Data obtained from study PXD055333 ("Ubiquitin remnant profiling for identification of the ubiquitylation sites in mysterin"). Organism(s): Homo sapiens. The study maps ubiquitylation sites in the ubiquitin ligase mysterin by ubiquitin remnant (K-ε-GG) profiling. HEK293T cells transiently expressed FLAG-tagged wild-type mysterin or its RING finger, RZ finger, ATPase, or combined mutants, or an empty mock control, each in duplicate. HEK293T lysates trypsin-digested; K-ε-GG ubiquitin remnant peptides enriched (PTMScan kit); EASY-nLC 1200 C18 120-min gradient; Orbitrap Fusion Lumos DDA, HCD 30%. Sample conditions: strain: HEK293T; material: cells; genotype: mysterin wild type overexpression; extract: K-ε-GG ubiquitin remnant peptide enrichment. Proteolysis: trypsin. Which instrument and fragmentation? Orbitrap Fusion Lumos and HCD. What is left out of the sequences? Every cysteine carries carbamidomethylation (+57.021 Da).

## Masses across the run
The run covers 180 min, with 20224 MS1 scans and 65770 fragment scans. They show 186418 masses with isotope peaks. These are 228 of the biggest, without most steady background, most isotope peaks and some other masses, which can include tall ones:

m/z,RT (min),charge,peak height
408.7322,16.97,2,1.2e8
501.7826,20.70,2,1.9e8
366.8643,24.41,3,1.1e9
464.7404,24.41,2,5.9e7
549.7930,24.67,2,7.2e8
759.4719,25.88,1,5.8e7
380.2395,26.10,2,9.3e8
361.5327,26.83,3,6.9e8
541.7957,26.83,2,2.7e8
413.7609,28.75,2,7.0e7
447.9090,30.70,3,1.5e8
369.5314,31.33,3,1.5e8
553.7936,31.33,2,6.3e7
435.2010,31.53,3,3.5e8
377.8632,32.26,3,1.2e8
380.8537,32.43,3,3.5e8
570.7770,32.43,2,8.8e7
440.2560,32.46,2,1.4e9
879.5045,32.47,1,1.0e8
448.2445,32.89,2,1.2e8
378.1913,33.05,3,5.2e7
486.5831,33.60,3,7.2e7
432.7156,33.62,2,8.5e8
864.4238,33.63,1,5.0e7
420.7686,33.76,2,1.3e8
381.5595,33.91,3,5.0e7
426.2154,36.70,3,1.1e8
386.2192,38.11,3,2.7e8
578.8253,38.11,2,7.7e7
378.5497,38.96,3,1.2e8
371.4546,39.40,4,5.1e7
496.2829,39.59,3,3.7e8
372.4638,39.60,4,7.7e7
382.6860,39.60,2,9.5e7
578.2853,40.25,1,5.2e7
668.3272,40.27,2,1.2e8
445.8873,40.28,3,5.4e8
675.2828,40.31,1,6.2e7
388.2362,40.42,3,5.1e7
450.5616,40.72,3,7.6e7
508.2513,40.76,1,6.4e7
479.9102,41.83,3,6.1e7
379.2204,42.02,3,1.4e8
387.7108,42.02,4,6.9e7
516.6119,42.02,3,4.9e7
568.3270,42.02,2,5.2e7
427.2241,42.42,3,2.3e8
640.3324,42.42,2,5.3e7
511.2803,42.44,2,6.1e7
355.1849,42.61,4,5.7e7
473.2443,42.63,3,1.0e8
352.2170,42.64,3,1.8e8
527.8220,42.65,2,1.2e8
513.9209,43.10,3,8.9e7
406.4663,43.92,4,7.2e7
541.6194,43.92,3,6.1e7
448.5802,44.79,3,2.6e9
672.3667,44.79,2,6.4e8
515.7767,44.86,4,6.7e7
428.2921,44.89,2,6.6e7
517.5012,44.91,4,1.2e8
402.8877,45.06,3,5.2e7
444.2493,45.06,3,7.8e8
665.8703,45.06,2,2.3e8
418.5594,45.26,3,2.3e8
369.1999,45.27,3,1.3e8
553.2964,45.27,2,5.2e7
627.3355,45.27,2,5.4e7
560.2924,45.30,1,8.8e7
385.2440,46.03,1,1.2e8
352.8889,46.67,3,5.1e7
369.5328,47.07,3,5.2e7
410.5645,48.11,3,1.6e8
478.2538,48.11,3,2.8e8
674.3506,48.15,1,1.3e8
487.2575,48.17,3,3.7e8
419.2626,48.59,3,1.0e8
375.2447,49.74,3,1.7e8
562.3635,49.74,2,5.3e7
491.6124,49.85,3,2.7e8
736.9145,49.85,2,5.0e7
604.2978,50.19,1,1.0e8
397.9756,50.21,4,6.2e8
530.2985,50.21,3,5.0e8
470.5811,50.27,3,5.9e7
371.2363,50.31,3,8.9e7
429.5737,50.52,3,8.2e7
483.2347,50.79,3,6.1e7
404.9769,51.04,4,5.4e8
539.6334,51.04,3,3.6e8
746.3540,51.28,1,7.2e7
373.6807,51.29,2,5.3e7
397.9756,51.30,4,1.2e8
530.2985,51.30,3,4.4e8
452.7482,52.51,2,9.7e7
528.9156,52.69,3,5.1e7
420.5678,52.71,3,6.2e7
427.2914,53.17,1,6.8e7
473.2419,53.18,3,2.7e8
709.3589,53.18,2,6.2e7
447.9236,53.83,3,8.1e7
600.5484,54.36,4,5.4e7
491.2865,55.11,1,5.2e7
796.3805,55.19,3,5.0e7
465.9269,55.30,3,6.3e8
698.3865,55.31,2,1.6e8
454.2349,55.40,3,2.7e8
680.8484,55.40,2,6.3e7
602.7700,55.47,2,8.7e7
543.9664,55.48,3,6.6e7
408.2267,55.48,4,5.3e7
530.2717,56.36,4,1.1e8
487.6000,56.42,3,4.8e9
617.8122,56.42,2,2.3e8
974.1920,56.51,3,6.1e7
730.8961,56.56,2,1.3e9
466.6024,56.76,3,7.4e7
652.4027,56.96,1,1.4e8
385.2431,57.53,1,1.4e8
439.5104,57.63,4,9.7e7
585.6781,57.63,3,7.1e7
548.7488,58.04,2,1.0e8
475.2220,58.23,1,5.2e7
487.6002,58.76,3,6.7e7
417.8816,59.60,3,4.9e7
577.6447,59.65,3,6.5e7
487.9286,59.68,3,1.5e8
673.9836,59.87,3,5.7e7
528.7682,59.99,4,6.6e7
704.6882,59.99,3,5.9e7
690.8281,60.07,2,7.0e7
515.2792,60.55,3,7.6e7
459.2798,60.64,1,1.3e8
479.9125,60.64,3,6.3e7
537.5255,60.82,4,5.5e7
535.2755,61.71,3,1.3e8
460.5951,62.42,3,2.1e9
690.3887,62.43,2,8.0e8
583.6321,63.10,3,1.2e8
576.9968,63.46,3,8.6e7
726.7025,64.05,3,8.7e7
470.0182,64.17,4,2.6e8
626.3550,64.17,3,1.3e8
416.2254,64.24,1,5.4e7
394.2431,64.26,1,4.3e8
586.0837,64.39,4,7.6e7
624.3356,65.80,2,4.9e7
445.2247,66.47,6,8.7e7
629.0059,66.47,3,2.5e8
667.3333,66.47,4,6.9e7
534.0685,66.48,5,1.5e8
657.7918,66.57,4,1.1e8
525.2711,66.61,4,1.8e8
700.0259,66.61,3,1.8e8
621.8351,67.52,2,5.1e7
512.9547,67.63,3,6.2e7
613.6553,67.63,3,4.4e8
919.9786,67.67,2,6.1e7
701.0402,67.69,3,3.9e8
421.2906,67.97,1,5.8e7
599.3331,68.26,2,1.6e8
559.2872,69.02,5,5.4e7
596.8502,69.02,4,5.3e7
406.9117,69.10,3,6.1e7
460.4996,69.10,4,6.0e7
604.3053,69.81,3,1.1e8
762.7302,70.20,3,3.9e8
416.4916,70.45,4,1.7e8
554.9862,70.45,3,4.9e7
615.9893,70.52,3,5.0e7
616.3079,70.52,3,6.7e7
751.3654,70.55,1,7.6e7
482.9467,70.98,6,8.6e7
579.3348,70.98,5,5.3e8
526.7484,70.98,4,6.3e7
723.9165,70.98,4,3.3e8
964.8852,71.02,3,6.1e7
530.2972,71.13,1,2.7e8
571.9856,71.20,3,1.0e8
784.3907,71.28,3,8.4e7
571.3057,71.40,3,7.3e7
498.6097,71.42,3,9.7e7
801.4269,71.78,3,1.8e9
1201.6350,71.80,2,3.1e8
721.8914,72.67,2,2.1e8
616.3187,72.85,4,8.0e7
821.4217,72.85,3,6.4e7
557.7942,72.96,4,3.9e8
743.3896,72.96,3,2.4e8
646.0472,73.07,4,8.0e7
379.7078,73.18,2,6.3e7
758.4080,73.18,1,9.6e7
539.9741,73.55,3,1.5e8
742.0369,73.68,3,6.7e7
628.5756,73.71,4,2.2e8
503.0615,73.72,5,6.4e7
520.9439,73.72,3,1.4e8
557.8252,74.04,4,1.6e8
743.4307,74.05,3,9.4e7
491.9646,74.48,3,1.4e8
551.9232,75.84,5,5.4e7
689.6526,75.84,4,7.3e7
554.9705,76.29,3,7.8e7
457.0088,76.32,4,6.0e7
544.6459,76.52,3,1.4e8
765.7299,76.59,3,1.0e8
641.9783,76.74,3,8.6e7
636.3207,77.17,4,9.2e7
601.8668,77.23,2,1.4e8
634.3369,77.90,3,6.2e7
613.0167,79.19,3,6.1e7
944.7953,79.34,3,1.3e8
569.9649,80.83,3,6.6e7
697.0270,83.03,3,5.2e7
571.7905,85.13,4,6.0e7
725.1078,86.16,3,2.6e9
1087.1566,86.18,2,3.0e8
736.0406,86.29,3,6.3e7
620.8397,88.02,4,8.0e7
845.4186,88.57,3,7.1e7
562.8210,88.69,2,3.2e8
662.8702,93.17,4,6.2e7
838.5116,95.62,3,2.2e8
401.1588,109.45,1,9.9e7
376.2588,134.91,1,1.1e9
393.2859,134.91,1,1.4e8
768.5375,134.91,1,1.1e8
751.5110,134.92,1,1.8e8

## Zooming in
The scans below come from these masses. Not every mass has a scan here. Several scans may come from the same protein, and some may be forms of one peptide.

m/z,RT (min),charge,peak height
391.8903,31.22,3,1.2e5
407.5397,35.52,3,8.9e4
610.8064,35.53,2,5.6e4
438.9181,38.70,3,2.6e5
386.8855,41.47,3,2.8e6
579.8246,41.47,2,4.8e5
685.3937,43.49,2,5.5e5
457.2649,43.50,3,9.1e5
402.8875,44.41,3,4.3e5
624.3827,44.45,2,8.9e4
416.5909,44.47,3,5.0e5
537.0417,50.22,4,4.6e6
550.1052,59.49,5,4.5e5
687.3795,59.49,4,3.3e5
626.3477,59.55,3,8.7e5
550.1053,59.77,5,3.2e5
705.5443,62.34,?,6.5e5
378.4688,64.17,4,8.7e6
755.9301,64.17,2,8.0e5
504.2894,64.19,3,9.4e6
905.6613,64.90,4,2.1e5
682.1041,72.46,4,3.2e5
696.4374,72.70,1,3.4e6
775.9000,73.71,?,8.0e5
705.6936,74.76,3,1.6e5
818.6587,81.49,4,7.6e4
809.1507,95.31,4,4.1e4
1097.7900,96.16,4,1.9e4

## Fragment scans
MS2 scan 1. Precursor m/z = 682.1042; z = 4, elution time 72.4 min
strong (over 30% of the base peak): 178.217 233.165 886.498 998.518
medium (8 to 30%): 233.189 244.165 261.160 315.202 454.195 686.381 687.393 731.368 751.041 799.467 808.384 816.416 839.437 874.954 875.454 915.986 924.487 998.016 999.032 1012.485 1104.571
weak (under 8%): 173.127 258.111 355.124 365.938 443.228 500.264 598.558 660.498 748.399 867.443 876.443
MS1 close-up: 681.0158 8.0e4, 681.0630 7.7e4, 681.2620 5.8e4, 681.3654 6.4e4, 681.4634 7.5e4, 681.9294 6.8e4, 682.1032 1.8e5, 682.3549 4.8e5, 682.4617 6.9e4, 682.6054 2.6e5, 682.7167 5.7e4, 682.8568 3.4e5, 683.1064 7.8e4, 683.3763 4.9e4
Leading candidate: FIQENVFVAANHN(+0.98)GSPLSIK(+114.04)EAPK
ID confidence: 0.75
Competing matches: FIQENVFVAAN(+0.98)HNGSPLSIK(+114.04)EAPK (0.15)
Protein: Uridine 5'-monophosphate synthase (UMPS, P11172)
Fragment matches, assuming the first: y2 (244.165), y3 (315.202), y5 (686.381), y6 (799.467), y7 (886.498), y15²⁺ (839.437), y16²⁺ (874.954), y17²⁺ (924.487), y18²⁺ (998.016), y20²⁺ (1104.571), b2 (261.160), b6 (731.368), a2 (233.165), y16²⁺+i (875.454), y18²⁺+i (998.518)

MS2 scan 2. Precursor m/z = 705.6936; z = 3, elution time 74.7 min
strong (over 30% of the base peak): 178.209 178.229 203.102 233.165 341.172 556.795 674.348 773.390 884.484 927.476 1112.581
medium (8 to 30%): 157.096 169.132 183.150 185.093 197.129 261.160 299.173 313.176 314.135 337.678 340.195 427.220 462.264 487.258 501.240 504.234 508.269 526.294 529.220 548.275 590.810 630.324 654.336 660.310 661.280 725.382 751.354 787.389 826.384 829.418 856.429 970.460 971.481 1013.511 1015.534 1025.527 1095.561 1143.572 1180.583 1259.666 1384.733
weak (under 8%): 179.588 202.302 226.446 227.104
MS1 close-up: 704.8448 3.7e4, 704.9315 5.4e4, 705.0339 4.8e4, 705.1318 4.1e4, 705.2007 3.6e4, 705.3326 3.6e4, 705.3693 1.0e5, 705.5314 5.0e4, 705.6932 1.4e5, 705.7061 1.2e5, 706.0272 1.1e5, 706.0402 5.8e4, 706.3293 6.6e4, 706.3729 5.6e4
Leading candidate: SPELVQAMFPK(+114.04)LNNQER
ID confidence: 0.99
Protein: Ataxin-10 (ATXN10, Q9UBB4)
Fragment matches: y5 (660.310), y6 (773.390), y7 (1015.534), y7²⁺ (508.269), y8 (1112.581), y8²⁺ (556.795), y9 (1259.666), y9²⁺ (630.324), b2 (185.093), b3 (314.135), b4 (427.220), b5 (526.294), b6 (654.336), b7 (725.382), b8 (856.429), y8-NH3 (1095.561), y8-NH3²⁺ (548.275), a2 (157.096), internal-PE (227.104), internal-VQA (299.173)

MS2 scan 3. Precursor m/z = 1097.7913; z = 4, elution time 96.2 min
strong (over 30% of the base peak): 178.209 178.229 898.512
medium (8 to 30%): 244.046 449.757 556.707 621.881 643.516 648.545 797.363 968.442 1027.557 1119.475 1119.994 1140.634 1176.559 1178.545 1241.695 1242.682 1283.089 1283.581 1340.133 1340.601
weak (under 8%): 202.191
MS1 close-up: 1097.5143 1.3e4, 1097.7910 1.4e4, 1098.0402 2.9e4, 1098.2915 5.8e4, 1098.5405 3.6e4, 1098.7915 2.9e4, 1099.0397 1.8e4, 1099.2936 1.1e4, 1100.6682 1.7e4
Leading candidate: (+42.01)-MEDGKPVWAPHPTDGFQMGNIVDIGPDSLTIEPLNQK(+114.04)GK
ID confidence: 0.55
Protein: Unconventional myosin-VI (MYO6, Q9UM54), if the peptide is right
Fragment matches: y7 (898.512), y7²⁺ (449.757), y8 (1027.557), y9 (1140.634), y10 (1241.695), b17²⁺ (968.442), b20²⁺ (1119.475), b23²⁺ (1283.089), b23²⁺+i (1283.581)

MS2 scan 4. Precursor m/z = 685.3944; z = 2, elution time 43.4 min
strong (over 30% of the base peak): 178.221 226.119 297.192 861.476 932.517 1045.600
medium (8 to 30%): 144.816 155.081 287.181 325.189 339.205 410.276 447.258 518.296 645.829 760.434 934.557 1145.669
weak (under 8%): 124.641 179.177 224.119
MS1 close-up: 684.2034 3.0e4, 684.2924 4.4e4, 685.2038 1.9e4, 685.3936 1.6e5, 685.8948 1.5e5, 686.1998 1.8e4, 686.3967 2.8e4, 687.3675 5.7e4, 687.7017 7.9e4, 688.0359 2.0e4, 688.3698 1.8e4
Leading candidate: GPAVLATK(+114.04)AAAGTK
ID confidence: 0.99
Protein: Unconventional myosin-VI (MYO6, Q9UM54)
Fragment matches: y5 (447.258), y6 (518.296), y7 (760.434), y8 (861.476), y9 (932.517), y10 (1045.600), b2 (155.081), b3 (226.119), b4 (325.189), a4 (297.192)

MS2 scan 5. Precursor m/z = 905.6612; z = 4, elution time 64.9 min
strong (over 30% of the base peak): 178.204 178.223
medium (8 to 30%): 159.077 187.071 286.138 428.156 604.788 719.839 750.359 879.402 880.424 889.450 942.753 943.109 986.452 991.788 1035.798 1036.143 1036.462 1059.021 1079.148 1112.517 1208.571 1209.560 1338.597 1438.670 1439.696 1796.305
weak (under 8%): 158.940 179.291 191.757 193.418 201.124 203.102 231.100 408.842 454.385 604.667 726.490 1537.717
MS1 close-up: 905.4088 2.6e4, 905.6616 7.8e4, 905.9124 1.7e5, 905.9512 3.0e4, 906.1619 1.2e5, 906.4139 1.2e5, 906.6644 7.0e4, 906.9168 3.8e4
Leading candidate: GEVTEMFSYEESNPKDPAAVTESK(+114.04)EGTEASASK
ID confidence: 0.90
Protein: Signal peptide peptidase (HM13, Q8TCT9)
Fragment matches: y8 (750.359), y9 (879.402), y11 (1208.571), y11²⁺ (604.788), y13 (1438.670), y13²⁺ (719.839), y14 (1537.717), y20²⁺ (1059.021), y27³⁺ (991.788), b2 (187.071), b3 (286.138), y17-NH3²⁺ (880.424), a2 (159.077)

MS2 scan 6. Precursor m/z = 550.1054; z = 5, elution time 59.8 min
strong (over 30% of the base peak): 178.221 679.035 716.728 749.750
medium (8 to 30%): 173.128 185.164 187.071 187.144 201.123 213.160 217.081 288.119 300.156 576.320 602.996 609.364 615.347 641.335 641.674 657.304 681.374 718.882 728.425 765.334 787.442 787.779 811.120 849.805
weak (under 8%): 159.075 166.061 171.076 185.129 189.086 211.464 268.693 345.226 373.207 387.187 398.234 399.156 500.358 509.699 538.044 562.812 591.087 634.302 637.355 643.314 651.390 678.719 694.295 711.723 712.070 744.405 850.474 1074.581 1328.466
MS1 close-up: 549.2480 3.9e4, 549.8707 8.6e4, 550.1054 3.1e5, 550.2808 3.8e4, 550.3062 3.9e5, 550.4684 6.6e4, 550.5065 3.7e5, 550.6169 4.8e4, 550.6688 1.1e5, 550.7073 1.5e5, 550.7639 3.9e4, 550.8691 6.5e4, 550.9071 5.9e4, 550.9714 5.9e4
Leading candidate: VTDAIVLLDREQGGKDK(+114.04)LQAHGIR
ID confidence: 0.70
Competing matches: VTDAIVLLDREQGGK(+114.04)DKLQAHGIR (0.20)
Protein: Uridine 5'-monophosphate synthase (UMPS, P11172)
Fragment matches, assuming the first: y3 (345.226), y6 (681.374), y9²⁺ (576.320), y15³⁺ (602.996), y16³⁺ (641.335), y17³⁺ (679.035), y18²⁺ (1074.581), y18³⁺ (716.728), y19³⁺ (749.750), y20³⁺ (787.442), y21³⁺ (811.120), b2 (201.123), b4 (387.187), a2 (173.128), internal-DA-CO (159.075), internal-AI (185.129), internal-IV-CO (185.164), internal-DA (187.071), internal-TD-CO (189.086), internal-IV (213.160), internal-TD (217.081), internal-TDA (288.119), internal-DAI (300.156), y16³⁺+i (641.674), y20³⁺+i (787.779)

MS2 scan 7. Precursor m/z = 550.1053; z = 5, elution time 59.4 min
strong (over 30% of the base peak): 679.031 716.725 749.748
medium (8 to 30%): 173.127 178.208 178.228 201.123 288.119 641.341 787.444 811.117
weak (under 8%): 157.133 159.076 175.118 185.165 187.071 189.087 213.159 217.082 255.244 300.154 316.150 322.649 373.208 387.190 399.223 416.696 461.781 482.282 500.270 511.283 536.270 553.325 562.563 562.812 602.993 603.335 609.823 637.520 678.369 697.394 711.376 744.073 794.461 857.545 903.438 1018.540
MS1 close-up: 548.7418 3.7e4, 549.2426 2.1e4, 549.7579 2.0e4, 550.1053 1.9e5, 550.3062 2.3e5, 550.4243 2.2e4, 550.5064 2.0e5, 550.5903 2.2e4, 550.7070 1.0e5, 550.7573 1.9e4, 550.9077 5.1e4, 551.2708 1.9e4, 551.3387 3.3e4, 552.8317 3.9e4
Leading candidate: VTDAIVLLDREQGGK(+114.04)DKLQAHGIR
ID confidence: 0.90
Competing matches: VTDAIVLLDREQGGKDK(+114.04)LQAHGIR (0.10)
Protein: Uridine 5'-monophosphate synthase (UMPS, P11172)
Fragment matches, assuming the first: y1 (175.118), y4 (482.282), y5 (553.325), y7 (794.461), y8²⁺ (461.781), y15³⁺ (602.993), y16³⁺ (641.341), y17³⁺ (679.031), y18³⁺ (716.725), y19³⁺ (749.748), y20³⁺ (787.444), y21³⁺ (811.117), b2 (201.123), b3 (316.150), b4 (387.190), b5 (500.270), a2 (173.127), internal-DA-CO (159.076), internal-IV-CO (185.165), internal-DA (187.071), internal-TD-CO (189.087), internal-IV (213.159), internal-TD (217.082), internal-TDA (288.119), internal-DAI (300.154), internal-DAIV (399.223)

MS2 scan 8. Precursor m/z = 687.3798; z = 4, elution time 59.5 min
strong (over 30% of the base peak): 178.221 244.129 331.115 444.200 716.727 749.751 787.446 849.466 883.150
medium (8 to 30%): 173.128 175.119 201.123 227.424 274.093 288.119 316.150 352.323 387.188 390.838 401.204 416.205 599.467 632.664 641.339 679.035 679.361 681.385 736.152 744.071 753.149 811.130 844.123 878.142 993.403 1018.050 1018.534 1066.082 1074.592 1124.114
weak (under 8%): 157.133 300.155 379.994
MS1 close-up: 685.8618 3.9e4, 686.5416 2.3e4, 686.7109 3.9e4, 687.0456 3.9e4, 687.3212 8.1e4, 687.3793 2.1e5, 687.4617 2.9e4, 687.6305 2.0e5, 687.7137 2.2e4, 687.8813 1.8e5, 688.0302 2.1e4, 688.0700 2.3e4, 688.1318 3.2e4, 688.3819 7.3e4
Leading candidate: VTDAIVLLDREQGGK(+114.04)DKLQAHGIR
ID confidence: 0.50
Competing matches: VTDAIVLLDREQGGKDK(+114.04)LQAHGIR (0.40)
Protein: Uridine 5'-monophosphate synthase (UMPS, P11172)
Fragment matches, assuming the first: y1 (175.119), y6 (681.385), y16³⁺ (641.339), y17²⁺ (1018.050), y17³⁺ (679.035), y18²⁺ (1074.592), y18³⁺ (716.727), y19²⁺ (1124.114), y19³⁺ (749.751), y20³⁺ (787.446), y21³⁺ (811.130), y22³⁺ (849.466), y23³⁺ (883.150), b2 (201.123), b3 (316.150), b4 (387.188), y18-NH3²⁺ (1066.082), a2 (173.128), internal-DK (244.129), internal-TDA (288.119), internal-DAI (300.155), internal-TDAI (401.204)

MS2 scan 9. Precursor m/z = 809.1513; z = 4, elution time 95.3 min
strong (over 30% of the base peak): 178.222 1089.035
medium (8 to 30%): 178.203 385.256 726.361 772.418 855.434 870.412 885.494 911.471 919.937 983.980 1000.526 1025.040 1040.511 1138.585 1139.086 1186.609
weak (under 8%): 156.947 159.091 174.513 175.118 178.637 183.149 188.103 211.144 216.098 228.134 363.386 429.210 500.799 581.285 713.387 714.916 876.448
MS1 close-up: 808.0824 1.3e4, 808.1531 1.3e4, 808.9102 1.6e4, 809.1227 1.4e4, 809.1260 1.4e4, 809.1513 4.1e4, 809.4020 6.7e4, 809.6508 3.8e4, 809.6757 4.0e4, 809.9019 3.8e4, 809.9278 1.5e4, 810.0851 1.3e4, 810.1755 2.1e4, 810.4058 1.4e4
Leading candidate: NTDSDVNLVVPLEVIK(+114.04)GDHEFTDYMIR
ID confidence: 0.60
Protein: Cap-specific mRNA (nucleoside-2'-O-)-methyltransferase 1 (CMTR1, Q8N1G2), if the peptide is right
Fragment matches: y1 (175.118), y15²⁺ (983.980), y16²⁺ (1040.511), y17²⁺ (1089.035), y17³⁺ (726.361), y18²⁺ (1138.585), b2 (216.098), a2 (188.103), y18²⁺+i (1139.086)

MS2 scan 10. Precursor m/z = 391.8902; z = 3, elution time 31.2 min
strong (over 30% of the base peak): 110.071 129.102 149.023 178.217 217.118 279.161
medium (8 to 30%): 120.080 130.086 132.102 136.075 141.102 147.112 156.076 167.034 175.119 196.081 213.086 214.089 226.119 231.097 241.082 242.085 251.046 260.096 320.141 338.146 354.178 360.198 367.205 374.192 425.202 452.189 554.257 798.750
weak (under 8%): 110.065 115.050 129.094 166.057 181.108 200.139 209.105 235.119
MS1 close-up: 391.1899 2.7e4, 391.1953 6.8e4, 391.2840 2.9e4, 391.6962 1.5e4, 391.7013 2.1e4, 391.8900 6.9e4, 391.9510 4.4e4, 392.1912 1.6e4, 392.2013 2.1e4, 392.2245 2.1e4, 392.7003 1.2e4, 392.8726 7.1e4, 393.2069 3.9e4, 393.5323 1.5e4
Leading candidate: not identified

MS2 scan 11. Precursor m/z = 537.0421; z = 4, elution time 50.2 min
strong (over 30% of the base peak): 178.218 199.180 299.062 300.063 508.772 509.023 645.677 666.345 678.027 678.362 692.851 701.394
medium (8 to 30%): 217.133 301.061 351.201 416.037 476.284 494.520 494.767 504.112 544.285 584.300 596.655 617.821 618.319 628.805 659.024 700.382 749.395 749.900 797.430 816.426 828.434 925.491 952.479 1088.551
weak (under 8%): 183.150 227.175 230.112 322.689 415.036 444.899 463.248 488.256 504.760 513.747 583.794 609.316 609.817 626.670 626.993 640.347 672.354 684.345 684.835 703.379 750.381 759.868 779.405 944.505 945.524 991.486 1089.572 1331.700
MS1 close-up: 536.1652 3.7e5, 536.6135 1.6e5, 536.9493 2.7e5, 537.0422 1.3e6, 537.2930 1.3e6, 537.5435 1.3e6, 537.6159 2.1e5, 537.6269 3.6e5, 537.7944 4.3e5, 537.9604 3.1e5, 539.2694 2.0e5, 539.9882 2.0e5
Leading candidate: IPFIRPADQYKDPQSK(+114.04)K
ID confidence: 0.80
Competing matches: IPFIRPADQYKDPQSKK(+114.04) (0.20)
Protein: Unconventional myosin-VI (MYO6, Q9UM54)
Fragment matches, assuming the first: y3 (476.284), y5 (701.394), y5²⁺ (351.201), y6 (816.426), y7 (944.505), y9²⁺ (618.319), y12²⁺ (759.868), y14³⁺ (596.655), y15³⁺ (645.677), y16³⁺ (678.027), y16⁴⁺ (508.772), y8-H2O (1089.572), y9-H2O²⁺ (609.316), y9-NH3²⁺ (609.817), a2 (183.150), y16⁴⁺+i (509.023), y16³⁺+i (678.362)

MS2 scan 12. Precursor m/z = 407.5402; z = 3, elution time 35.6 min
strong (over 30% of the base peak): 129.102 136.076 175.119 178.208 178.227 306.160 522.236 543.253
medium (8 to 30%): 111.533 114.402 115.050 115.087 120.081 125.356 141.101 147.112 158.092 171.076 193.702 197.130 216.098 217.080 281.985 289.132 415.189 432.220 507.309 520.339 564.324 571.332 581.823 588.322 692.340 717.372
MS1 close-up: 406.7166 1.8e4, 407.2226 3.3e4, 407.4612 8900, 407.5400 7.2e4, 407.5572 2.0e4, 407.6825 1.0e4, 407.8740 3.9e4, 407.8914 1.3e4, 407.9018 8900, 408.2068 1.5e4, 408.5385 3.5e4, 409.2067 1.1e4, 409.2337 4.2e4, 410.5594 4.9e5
Leading candidate: TNAK(+114.04)AVSEMR
ID confidence: 0.90
Protein: Cytoplasmic dynein 2 light intermediate chain 1 (DYNC2LI1, Q8TCX1)
Fragment matches: y1 (175.119), y2 (306.160), y4 (522.236), y6 (692.340), b2 (216.098), y1-NH3 (158.092), y2-NH3 (289.132)

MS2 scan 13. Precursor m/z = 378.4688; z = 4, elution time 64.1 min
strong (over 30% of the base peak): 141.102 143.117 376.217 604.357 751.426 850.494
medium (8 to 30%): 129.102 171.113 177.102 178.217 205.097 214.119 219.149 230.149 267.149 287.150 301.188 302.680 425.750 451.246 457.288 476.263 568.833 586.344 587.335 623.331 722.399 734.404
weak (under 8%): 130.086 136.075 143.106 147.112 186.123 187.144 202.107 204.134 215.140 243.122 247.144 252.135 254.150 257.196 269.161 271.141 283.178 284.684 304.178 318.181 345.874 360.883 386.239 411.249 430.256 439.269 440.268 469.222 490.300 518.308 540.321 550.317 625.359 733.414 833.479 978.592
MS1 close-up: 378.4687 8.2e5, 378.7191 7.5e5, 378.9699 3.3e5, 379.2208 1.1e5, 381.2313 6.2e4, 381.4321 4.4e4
Leading candidate: FGLTK(+114.04)VFFRPGK
ID confidence: 0.99
Protein: Unconventional myosin-VI (MYO6, Q9UM54)
Fragment matches: y1 (147.112), y2 (204.134), y3 (301.188), y4 (457.288), y5 (604.357), y5²⁺ (302.680), y6 (751.426), y6²⁺ (376.217), y7 (850.494), y7²⁺ (425.750), b2 (205.097), b3 (318.181), y1-H2O (129.102), y1-NH3 (130.086), y2-H2O (186.123), y3-H2O (283.178), y5-NH3 (587.335), y6-NH3 (734.404), a2 (177.102), internal-GL-CO (143.117), internal-GL (171.113), internal-LT-CO (187.144), internal-LT (215.140), internal-VF-CO (219.149), internal-VF (247.144), internal-FR (304.178), internal-FFR (451.246), internal-VFFR (550.317)

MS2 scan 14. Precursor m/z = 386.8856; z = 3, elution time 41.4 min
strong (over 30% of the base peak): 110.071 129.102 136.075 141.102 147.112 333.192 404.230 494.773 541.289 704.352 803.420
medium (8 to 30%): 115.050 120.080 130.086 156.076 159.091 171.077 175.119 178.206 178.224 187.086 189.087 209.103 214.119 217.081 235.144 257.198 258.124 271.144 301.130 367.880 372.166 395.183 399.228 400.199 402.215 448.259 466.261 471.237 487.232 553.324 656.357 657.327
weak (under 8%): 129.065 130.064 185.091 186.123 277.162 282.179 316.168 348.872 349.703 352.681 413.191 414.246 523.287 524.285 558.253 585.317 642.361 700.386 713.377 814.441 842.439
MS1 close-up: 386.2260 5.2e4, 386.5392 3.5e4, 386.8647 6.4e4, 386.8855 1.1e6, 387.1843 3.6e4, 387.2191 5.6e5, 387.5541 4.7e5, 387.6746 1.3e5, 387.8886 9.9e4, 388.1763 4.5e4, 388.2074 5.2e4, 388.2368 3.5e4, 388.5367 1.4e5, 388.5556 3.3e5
Leading candidate: LK(+114.04)VYHAWK
ID confidence: 0.99
Protein: Unconventional myosin-VI (MYO6, Q9UM54)
Fragment matches: y1 (147.112), y2 (333.192), y3 (404.230), y4 (541.289), y4²⁺ (271.144), y5 (704.352), y5²⁺ (352.681), y6 (803.420), y6²⁺ (402.215), y7²⁺ (523.287), y1-H2O (129.102), y1-NH3 (130.086), y2-NH3 (316.168), internal-YHA (372.166), internal-HAW (395.183), internal-VYH (400.199), internal-VYHA (471.237), imm. H (110.071), imm. Y (136.075), imm. W (159.091)

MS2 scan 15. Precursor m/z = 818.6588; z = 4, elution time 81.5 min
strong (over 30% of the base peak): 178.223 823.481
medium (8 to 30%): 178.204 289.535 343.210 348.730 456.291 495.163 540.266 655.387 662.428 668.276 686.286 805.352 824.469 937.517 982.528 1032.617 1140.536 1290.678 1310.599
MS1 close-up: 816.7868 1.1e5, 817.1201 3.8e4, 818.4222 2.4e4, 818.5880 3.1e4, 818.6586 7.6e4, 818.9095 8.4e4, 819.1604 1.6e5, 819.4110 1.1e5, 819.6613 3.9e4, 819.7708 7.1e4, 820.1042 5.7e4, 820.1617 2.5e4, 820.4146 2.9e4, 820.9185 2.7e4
Leading candidate: APK(+114.04)SVTDYDFAPFLNNSPQQNPAAQIPAR
ID confidence: 0.60
Protein: Unconventional myosin-VI (MYO6, Q9UM54), if the peptide is right
Fragment matches: y3 (343.210), y4 (456.291), y6 (655.387), y8 (823.481), y9 (937.517), y12 (1290.678)

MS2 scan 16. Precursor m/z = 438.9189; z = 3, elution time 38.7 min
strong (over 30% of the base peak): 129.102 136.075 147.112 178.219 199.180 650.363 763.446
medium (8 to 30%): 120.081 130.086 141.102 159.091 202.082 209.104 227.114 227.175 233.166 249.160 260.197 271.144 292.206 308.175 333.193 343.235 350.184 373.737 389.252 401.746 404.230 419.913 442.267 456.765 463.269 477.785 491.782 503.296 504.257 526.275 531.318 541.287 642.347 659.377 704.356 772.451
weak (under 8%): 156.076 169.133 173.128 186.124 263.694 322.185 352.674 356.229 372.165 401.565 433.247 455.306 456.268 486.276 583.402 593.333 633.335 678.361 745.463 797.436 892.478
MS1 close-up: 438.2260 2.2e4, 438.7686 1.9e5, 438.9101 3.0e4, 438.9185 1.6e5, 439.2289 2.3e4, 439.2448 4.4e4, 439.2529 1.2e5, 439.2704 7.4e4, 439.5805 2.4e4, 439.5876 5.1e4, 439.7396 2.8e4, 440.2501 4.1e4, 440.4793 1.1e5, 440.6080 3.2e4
Relative to scan 14, the neutral mass is about 156.10 Da heavier. Recurring here: scan 14's y1, y2, y3, y4, y4²⁺, y5 and y5²⁺.
Leading candidate: RLK(+114.04)VYHAWK
ID confidence: 0.95
Protein: Unconventional myosin-VI (MYO6, Q9UM54)
Fragment matches: y1 (147.112), y2 (333.193), y3 (404.230), y4 (541.287), y4²⁺ (271.144), y5 (704.356), y5²⁺ (352.674), b6²⁺ (456.268), b7²⁺ (491.782), y1-H2O (129.102), y1-NH3 (130.086), prec-NH3³⁺ (433.247), internal-YHA (372.165), imm. Y (136.075), imm. W (159.091)

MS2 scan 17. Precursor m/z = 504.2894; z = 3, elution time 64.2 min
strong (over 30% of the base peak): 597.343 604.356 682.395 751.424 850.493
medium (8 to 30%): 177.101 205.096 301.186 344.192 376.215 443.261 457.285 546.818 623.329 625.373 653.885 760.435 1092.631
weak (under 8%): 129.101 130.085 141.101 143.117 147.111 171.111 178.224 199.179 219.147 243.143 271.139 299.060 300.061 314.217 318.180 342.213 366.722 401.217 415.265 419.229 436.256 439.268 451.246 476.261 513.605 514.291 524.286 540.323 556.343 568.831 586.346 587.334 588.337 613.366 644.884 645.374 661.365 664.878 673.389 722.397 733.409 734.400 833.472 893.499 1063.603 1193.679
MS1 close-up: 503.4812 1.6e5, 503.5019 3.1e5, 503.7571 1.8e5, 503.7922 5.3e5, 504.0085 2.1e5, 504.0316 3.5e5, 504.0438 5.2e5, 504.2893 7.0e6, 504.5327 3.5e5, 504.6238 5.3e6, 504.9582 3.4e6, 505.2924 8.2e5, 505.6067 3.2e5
Same neutral mass as scan 13, at another charge and at about the same time. Recurring here: that scan's b3, y1, y3, y4, y5, y6, y6²⁺ and y7.
Leading candidate: FGLTK(+114.04)VFFRPGK
ID confidence: 0.99
Protein: Unconventional myosin-VI (MYO6, Q9UM54)
Fragment matches: y1 (147.111), y3 (301.186), y4 (457.285), y5 (604.356), y6 (751.424), y6²⁺ (376.215), y7 (850.493), y8 (1092.631), y8²⁺ (546.818), y9 (1193.679), y9²⁺ (597.343), y10²⁺ (653.885), y10³⁺ (436.256), y11²⁺ (682.395), b2 (205.096), b3 (318.180), b4 (419.229), b5 (661.365), b6 (760.435), y1-H2O (129.101), y1-NH3 (130.085), y5-NH3 (587.334), y6-NH3 (734.400), y7-NH3 (833.472), y9-H2O²⁺ (588.337), y10-H2O²⁺ (644.884), y11-H2O²⁺ (673.389), b4-H2O (401.217), a2 (177.101), internal-GL-CO (143.117), internal-GL (171.111), internal-K(+114.04)V-CO (314.217), internal-K(+114.04)V (342.213), internal-TK(+114.04) (344.192), internal-TK(+114.04)V (443.261), internal-FFR (451.246), internal-LTK(+114.04)V (556.343)

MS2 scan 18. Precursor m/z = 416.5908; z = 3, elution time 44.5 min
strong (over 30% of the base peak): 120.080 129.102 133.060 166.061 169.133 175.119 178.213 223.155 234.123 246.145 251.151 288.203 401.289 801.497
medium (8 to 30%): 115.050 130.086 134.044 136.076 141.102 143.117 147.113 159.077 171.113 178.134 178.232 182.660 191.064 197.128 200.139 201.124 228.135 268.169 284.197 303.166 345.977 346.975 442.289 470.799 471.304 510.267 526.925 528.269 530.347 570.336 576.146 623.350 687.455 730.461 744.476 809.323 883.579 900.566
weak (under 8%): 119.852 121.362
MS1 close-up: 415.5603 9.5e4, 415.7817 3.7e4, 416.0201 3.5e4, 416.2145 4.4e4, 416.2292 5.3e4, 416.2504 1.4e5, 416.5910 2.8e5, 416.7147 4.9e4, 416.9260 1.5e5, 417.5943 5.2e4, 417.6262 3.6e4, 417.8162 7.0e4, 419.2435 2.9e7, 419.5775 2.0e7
Leading candidate: IHPVASK(+114.04)LLR
ID confidence: 0.99
Protein: Uridine 5'-monophosphate synthase (UMPS, P11172)
Fragment matches: y1 (175.119), y2 (288.203), y3 (401.289), y5 (730.461), y6 (801.497), y7 (900.566), b2 (251.151), a2 (223.155)

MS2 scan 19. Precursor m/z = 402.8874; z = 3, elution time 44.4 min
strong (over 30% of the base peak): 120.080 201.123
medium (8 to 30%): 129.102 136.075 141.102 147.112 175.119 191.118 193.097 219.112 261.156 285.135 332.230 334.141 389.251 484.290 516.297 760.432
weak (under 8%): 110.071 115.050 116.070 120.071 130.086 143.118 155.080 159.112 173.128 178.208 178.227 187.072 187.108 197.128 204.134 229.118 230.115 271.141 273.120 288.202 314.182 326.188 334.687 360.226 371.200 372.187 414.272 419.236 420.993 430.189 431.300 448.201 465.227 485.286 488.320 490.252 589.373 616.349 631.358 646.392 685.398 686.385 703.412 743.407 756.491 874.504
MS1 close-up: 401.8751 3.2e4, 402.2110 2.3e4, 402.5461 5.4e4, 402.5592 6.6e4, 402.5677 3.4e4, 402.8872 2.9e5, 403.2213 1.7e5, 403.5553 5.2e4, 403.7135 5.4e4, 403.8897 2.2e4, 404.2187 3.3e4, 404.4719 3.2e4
Leading candidate: FADIGNTVK(+114.04)K
ID confidence: 0.98
Protein: Uridine 5'-monophosphate synthase (UMPS, P11172)
Fragment matches: y1 (147.112), y2 (389.251), y3 (488.320), y4 (589.373), y5 (703.412), y6 (760.432), b2 (219.112), b3 (334.141), y1-H2O (129.102), y1-NH3 (130.086), y5-H2O (685.398), y5-NH3 (686.385), y6-NH3 (743.407), a2 (191.118), internal-TV-CO (173.128), internal-AD (187.072), internal-TV (201.123), internal-DI (229.118), internal-GNT (273.120), internal-GNTV (372.187), imm. F (120.080)

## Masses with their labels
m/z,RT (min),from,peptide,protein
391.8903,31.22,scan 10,no label,-
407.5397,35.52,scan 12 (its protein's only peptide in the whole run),TNAK(+114.04)AVSEMR,DYNC2LI1 (rests on one peptide)
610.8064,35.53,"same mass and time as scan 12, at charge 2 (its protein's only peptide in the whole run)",TNAK(+114.04)AVSEMR,DYNC2LI1 (rests on one peptide)
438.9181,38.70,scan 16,RLK(+114.04)VYHAWK,MYO6
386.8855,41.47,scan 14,LK(+114.04)VYHAWK,MYO6
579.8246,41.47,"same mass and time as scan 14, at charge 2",LK(+114.04)VYHAWK,MYO6
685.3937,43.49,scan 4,GPAVLATK(+114.04)AAAGTK,MYO6
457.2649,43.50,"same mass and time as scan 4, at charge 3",GPAVLATK(+114.04)AAAGTK,MYO6
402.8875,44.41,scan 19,FADIGNTVK(+114.04)K,UMPS
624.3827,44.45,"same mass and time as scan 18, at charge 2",IHPVASK(+114.04)LLR,UMPS
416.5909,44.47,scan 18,IHPVASK(+114.04)LLR,UMPS
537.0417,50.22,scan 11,IPFIRPADQYKDPQSK(+114.04)K (site uncertain),MYO6
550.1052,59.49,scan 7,VTDAIVLLDREQGGK(+114.04)DKLQAHGIR (site uncertain),UMPS
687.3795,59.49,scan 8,VTDAIVLLDREQGGK(+114.04)DKLQAHGIR (site uncertain),UMPS
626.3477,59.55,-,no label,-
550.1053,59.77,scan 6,VTDAIVLLDREQGGKDK(+114.04)LQAHGIR (site uncertain),UMPS
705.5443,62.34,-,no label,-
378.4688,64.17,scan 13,FGLTK(+114.04)VFFRPGK,MYO6
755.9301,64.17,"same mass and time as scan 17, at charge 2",FGLTK(+114.04)VFFRPGK,MYO6
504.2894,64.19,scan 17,FGLTK(+114.04)VFFRPGK,MYO6
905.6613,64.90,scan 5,GEVTEMFSYEESNPKDPAAVTESK(+114.04)EGTEASASK,HM13
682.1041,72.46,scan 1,FIQENVFVAANHN(+0.98)GSPLSIK(+114.04)EAPK (uncertain),UMPS
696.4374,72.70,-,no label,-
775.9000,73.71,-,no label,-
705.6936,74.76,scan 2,SPELVQAMFPK(+114.04)LNNQER,ATXN10
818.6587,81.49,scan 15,APK(+114.04)SVTDYDFAPFLNNSPQQNPAAQIPAR (uncertain),"MYO6, if the peptide is right"
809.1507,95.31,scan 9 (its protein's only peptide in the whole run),NTDSDVNLVVPLEVIK(+114.04)GDHEFTDYMIR (uncertain),"CMTR1, if the peptide is right (rests on one peptide)"
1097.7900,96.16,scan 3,(+42.01)-MEDGKPVWAPHPTDGFQMGNIVDIGPDSLTIEPLNQK(+114.04)GK (uncertain),"MYO6, if the peptide is right"

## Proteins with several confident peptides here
- Scans 1, 6, 7, 8, 18 and 19: 4 peptides of Uridine 5'-monophosphate synthase (UMPS, P11172). These scans cover residues 146-169, 200-223, 236-245 and 315-324 of its 480 residues.
- Scans 4, 11, 13, 14, 16 and 17: 5 peptides of Unconventional myosin-VI (MYO6, Q9UM54). These scans cover residues 751-762, 1069-1082, 1117-1125 and 1182-1198 of its 1294 residues. Scans 3 and 15 may belong here too.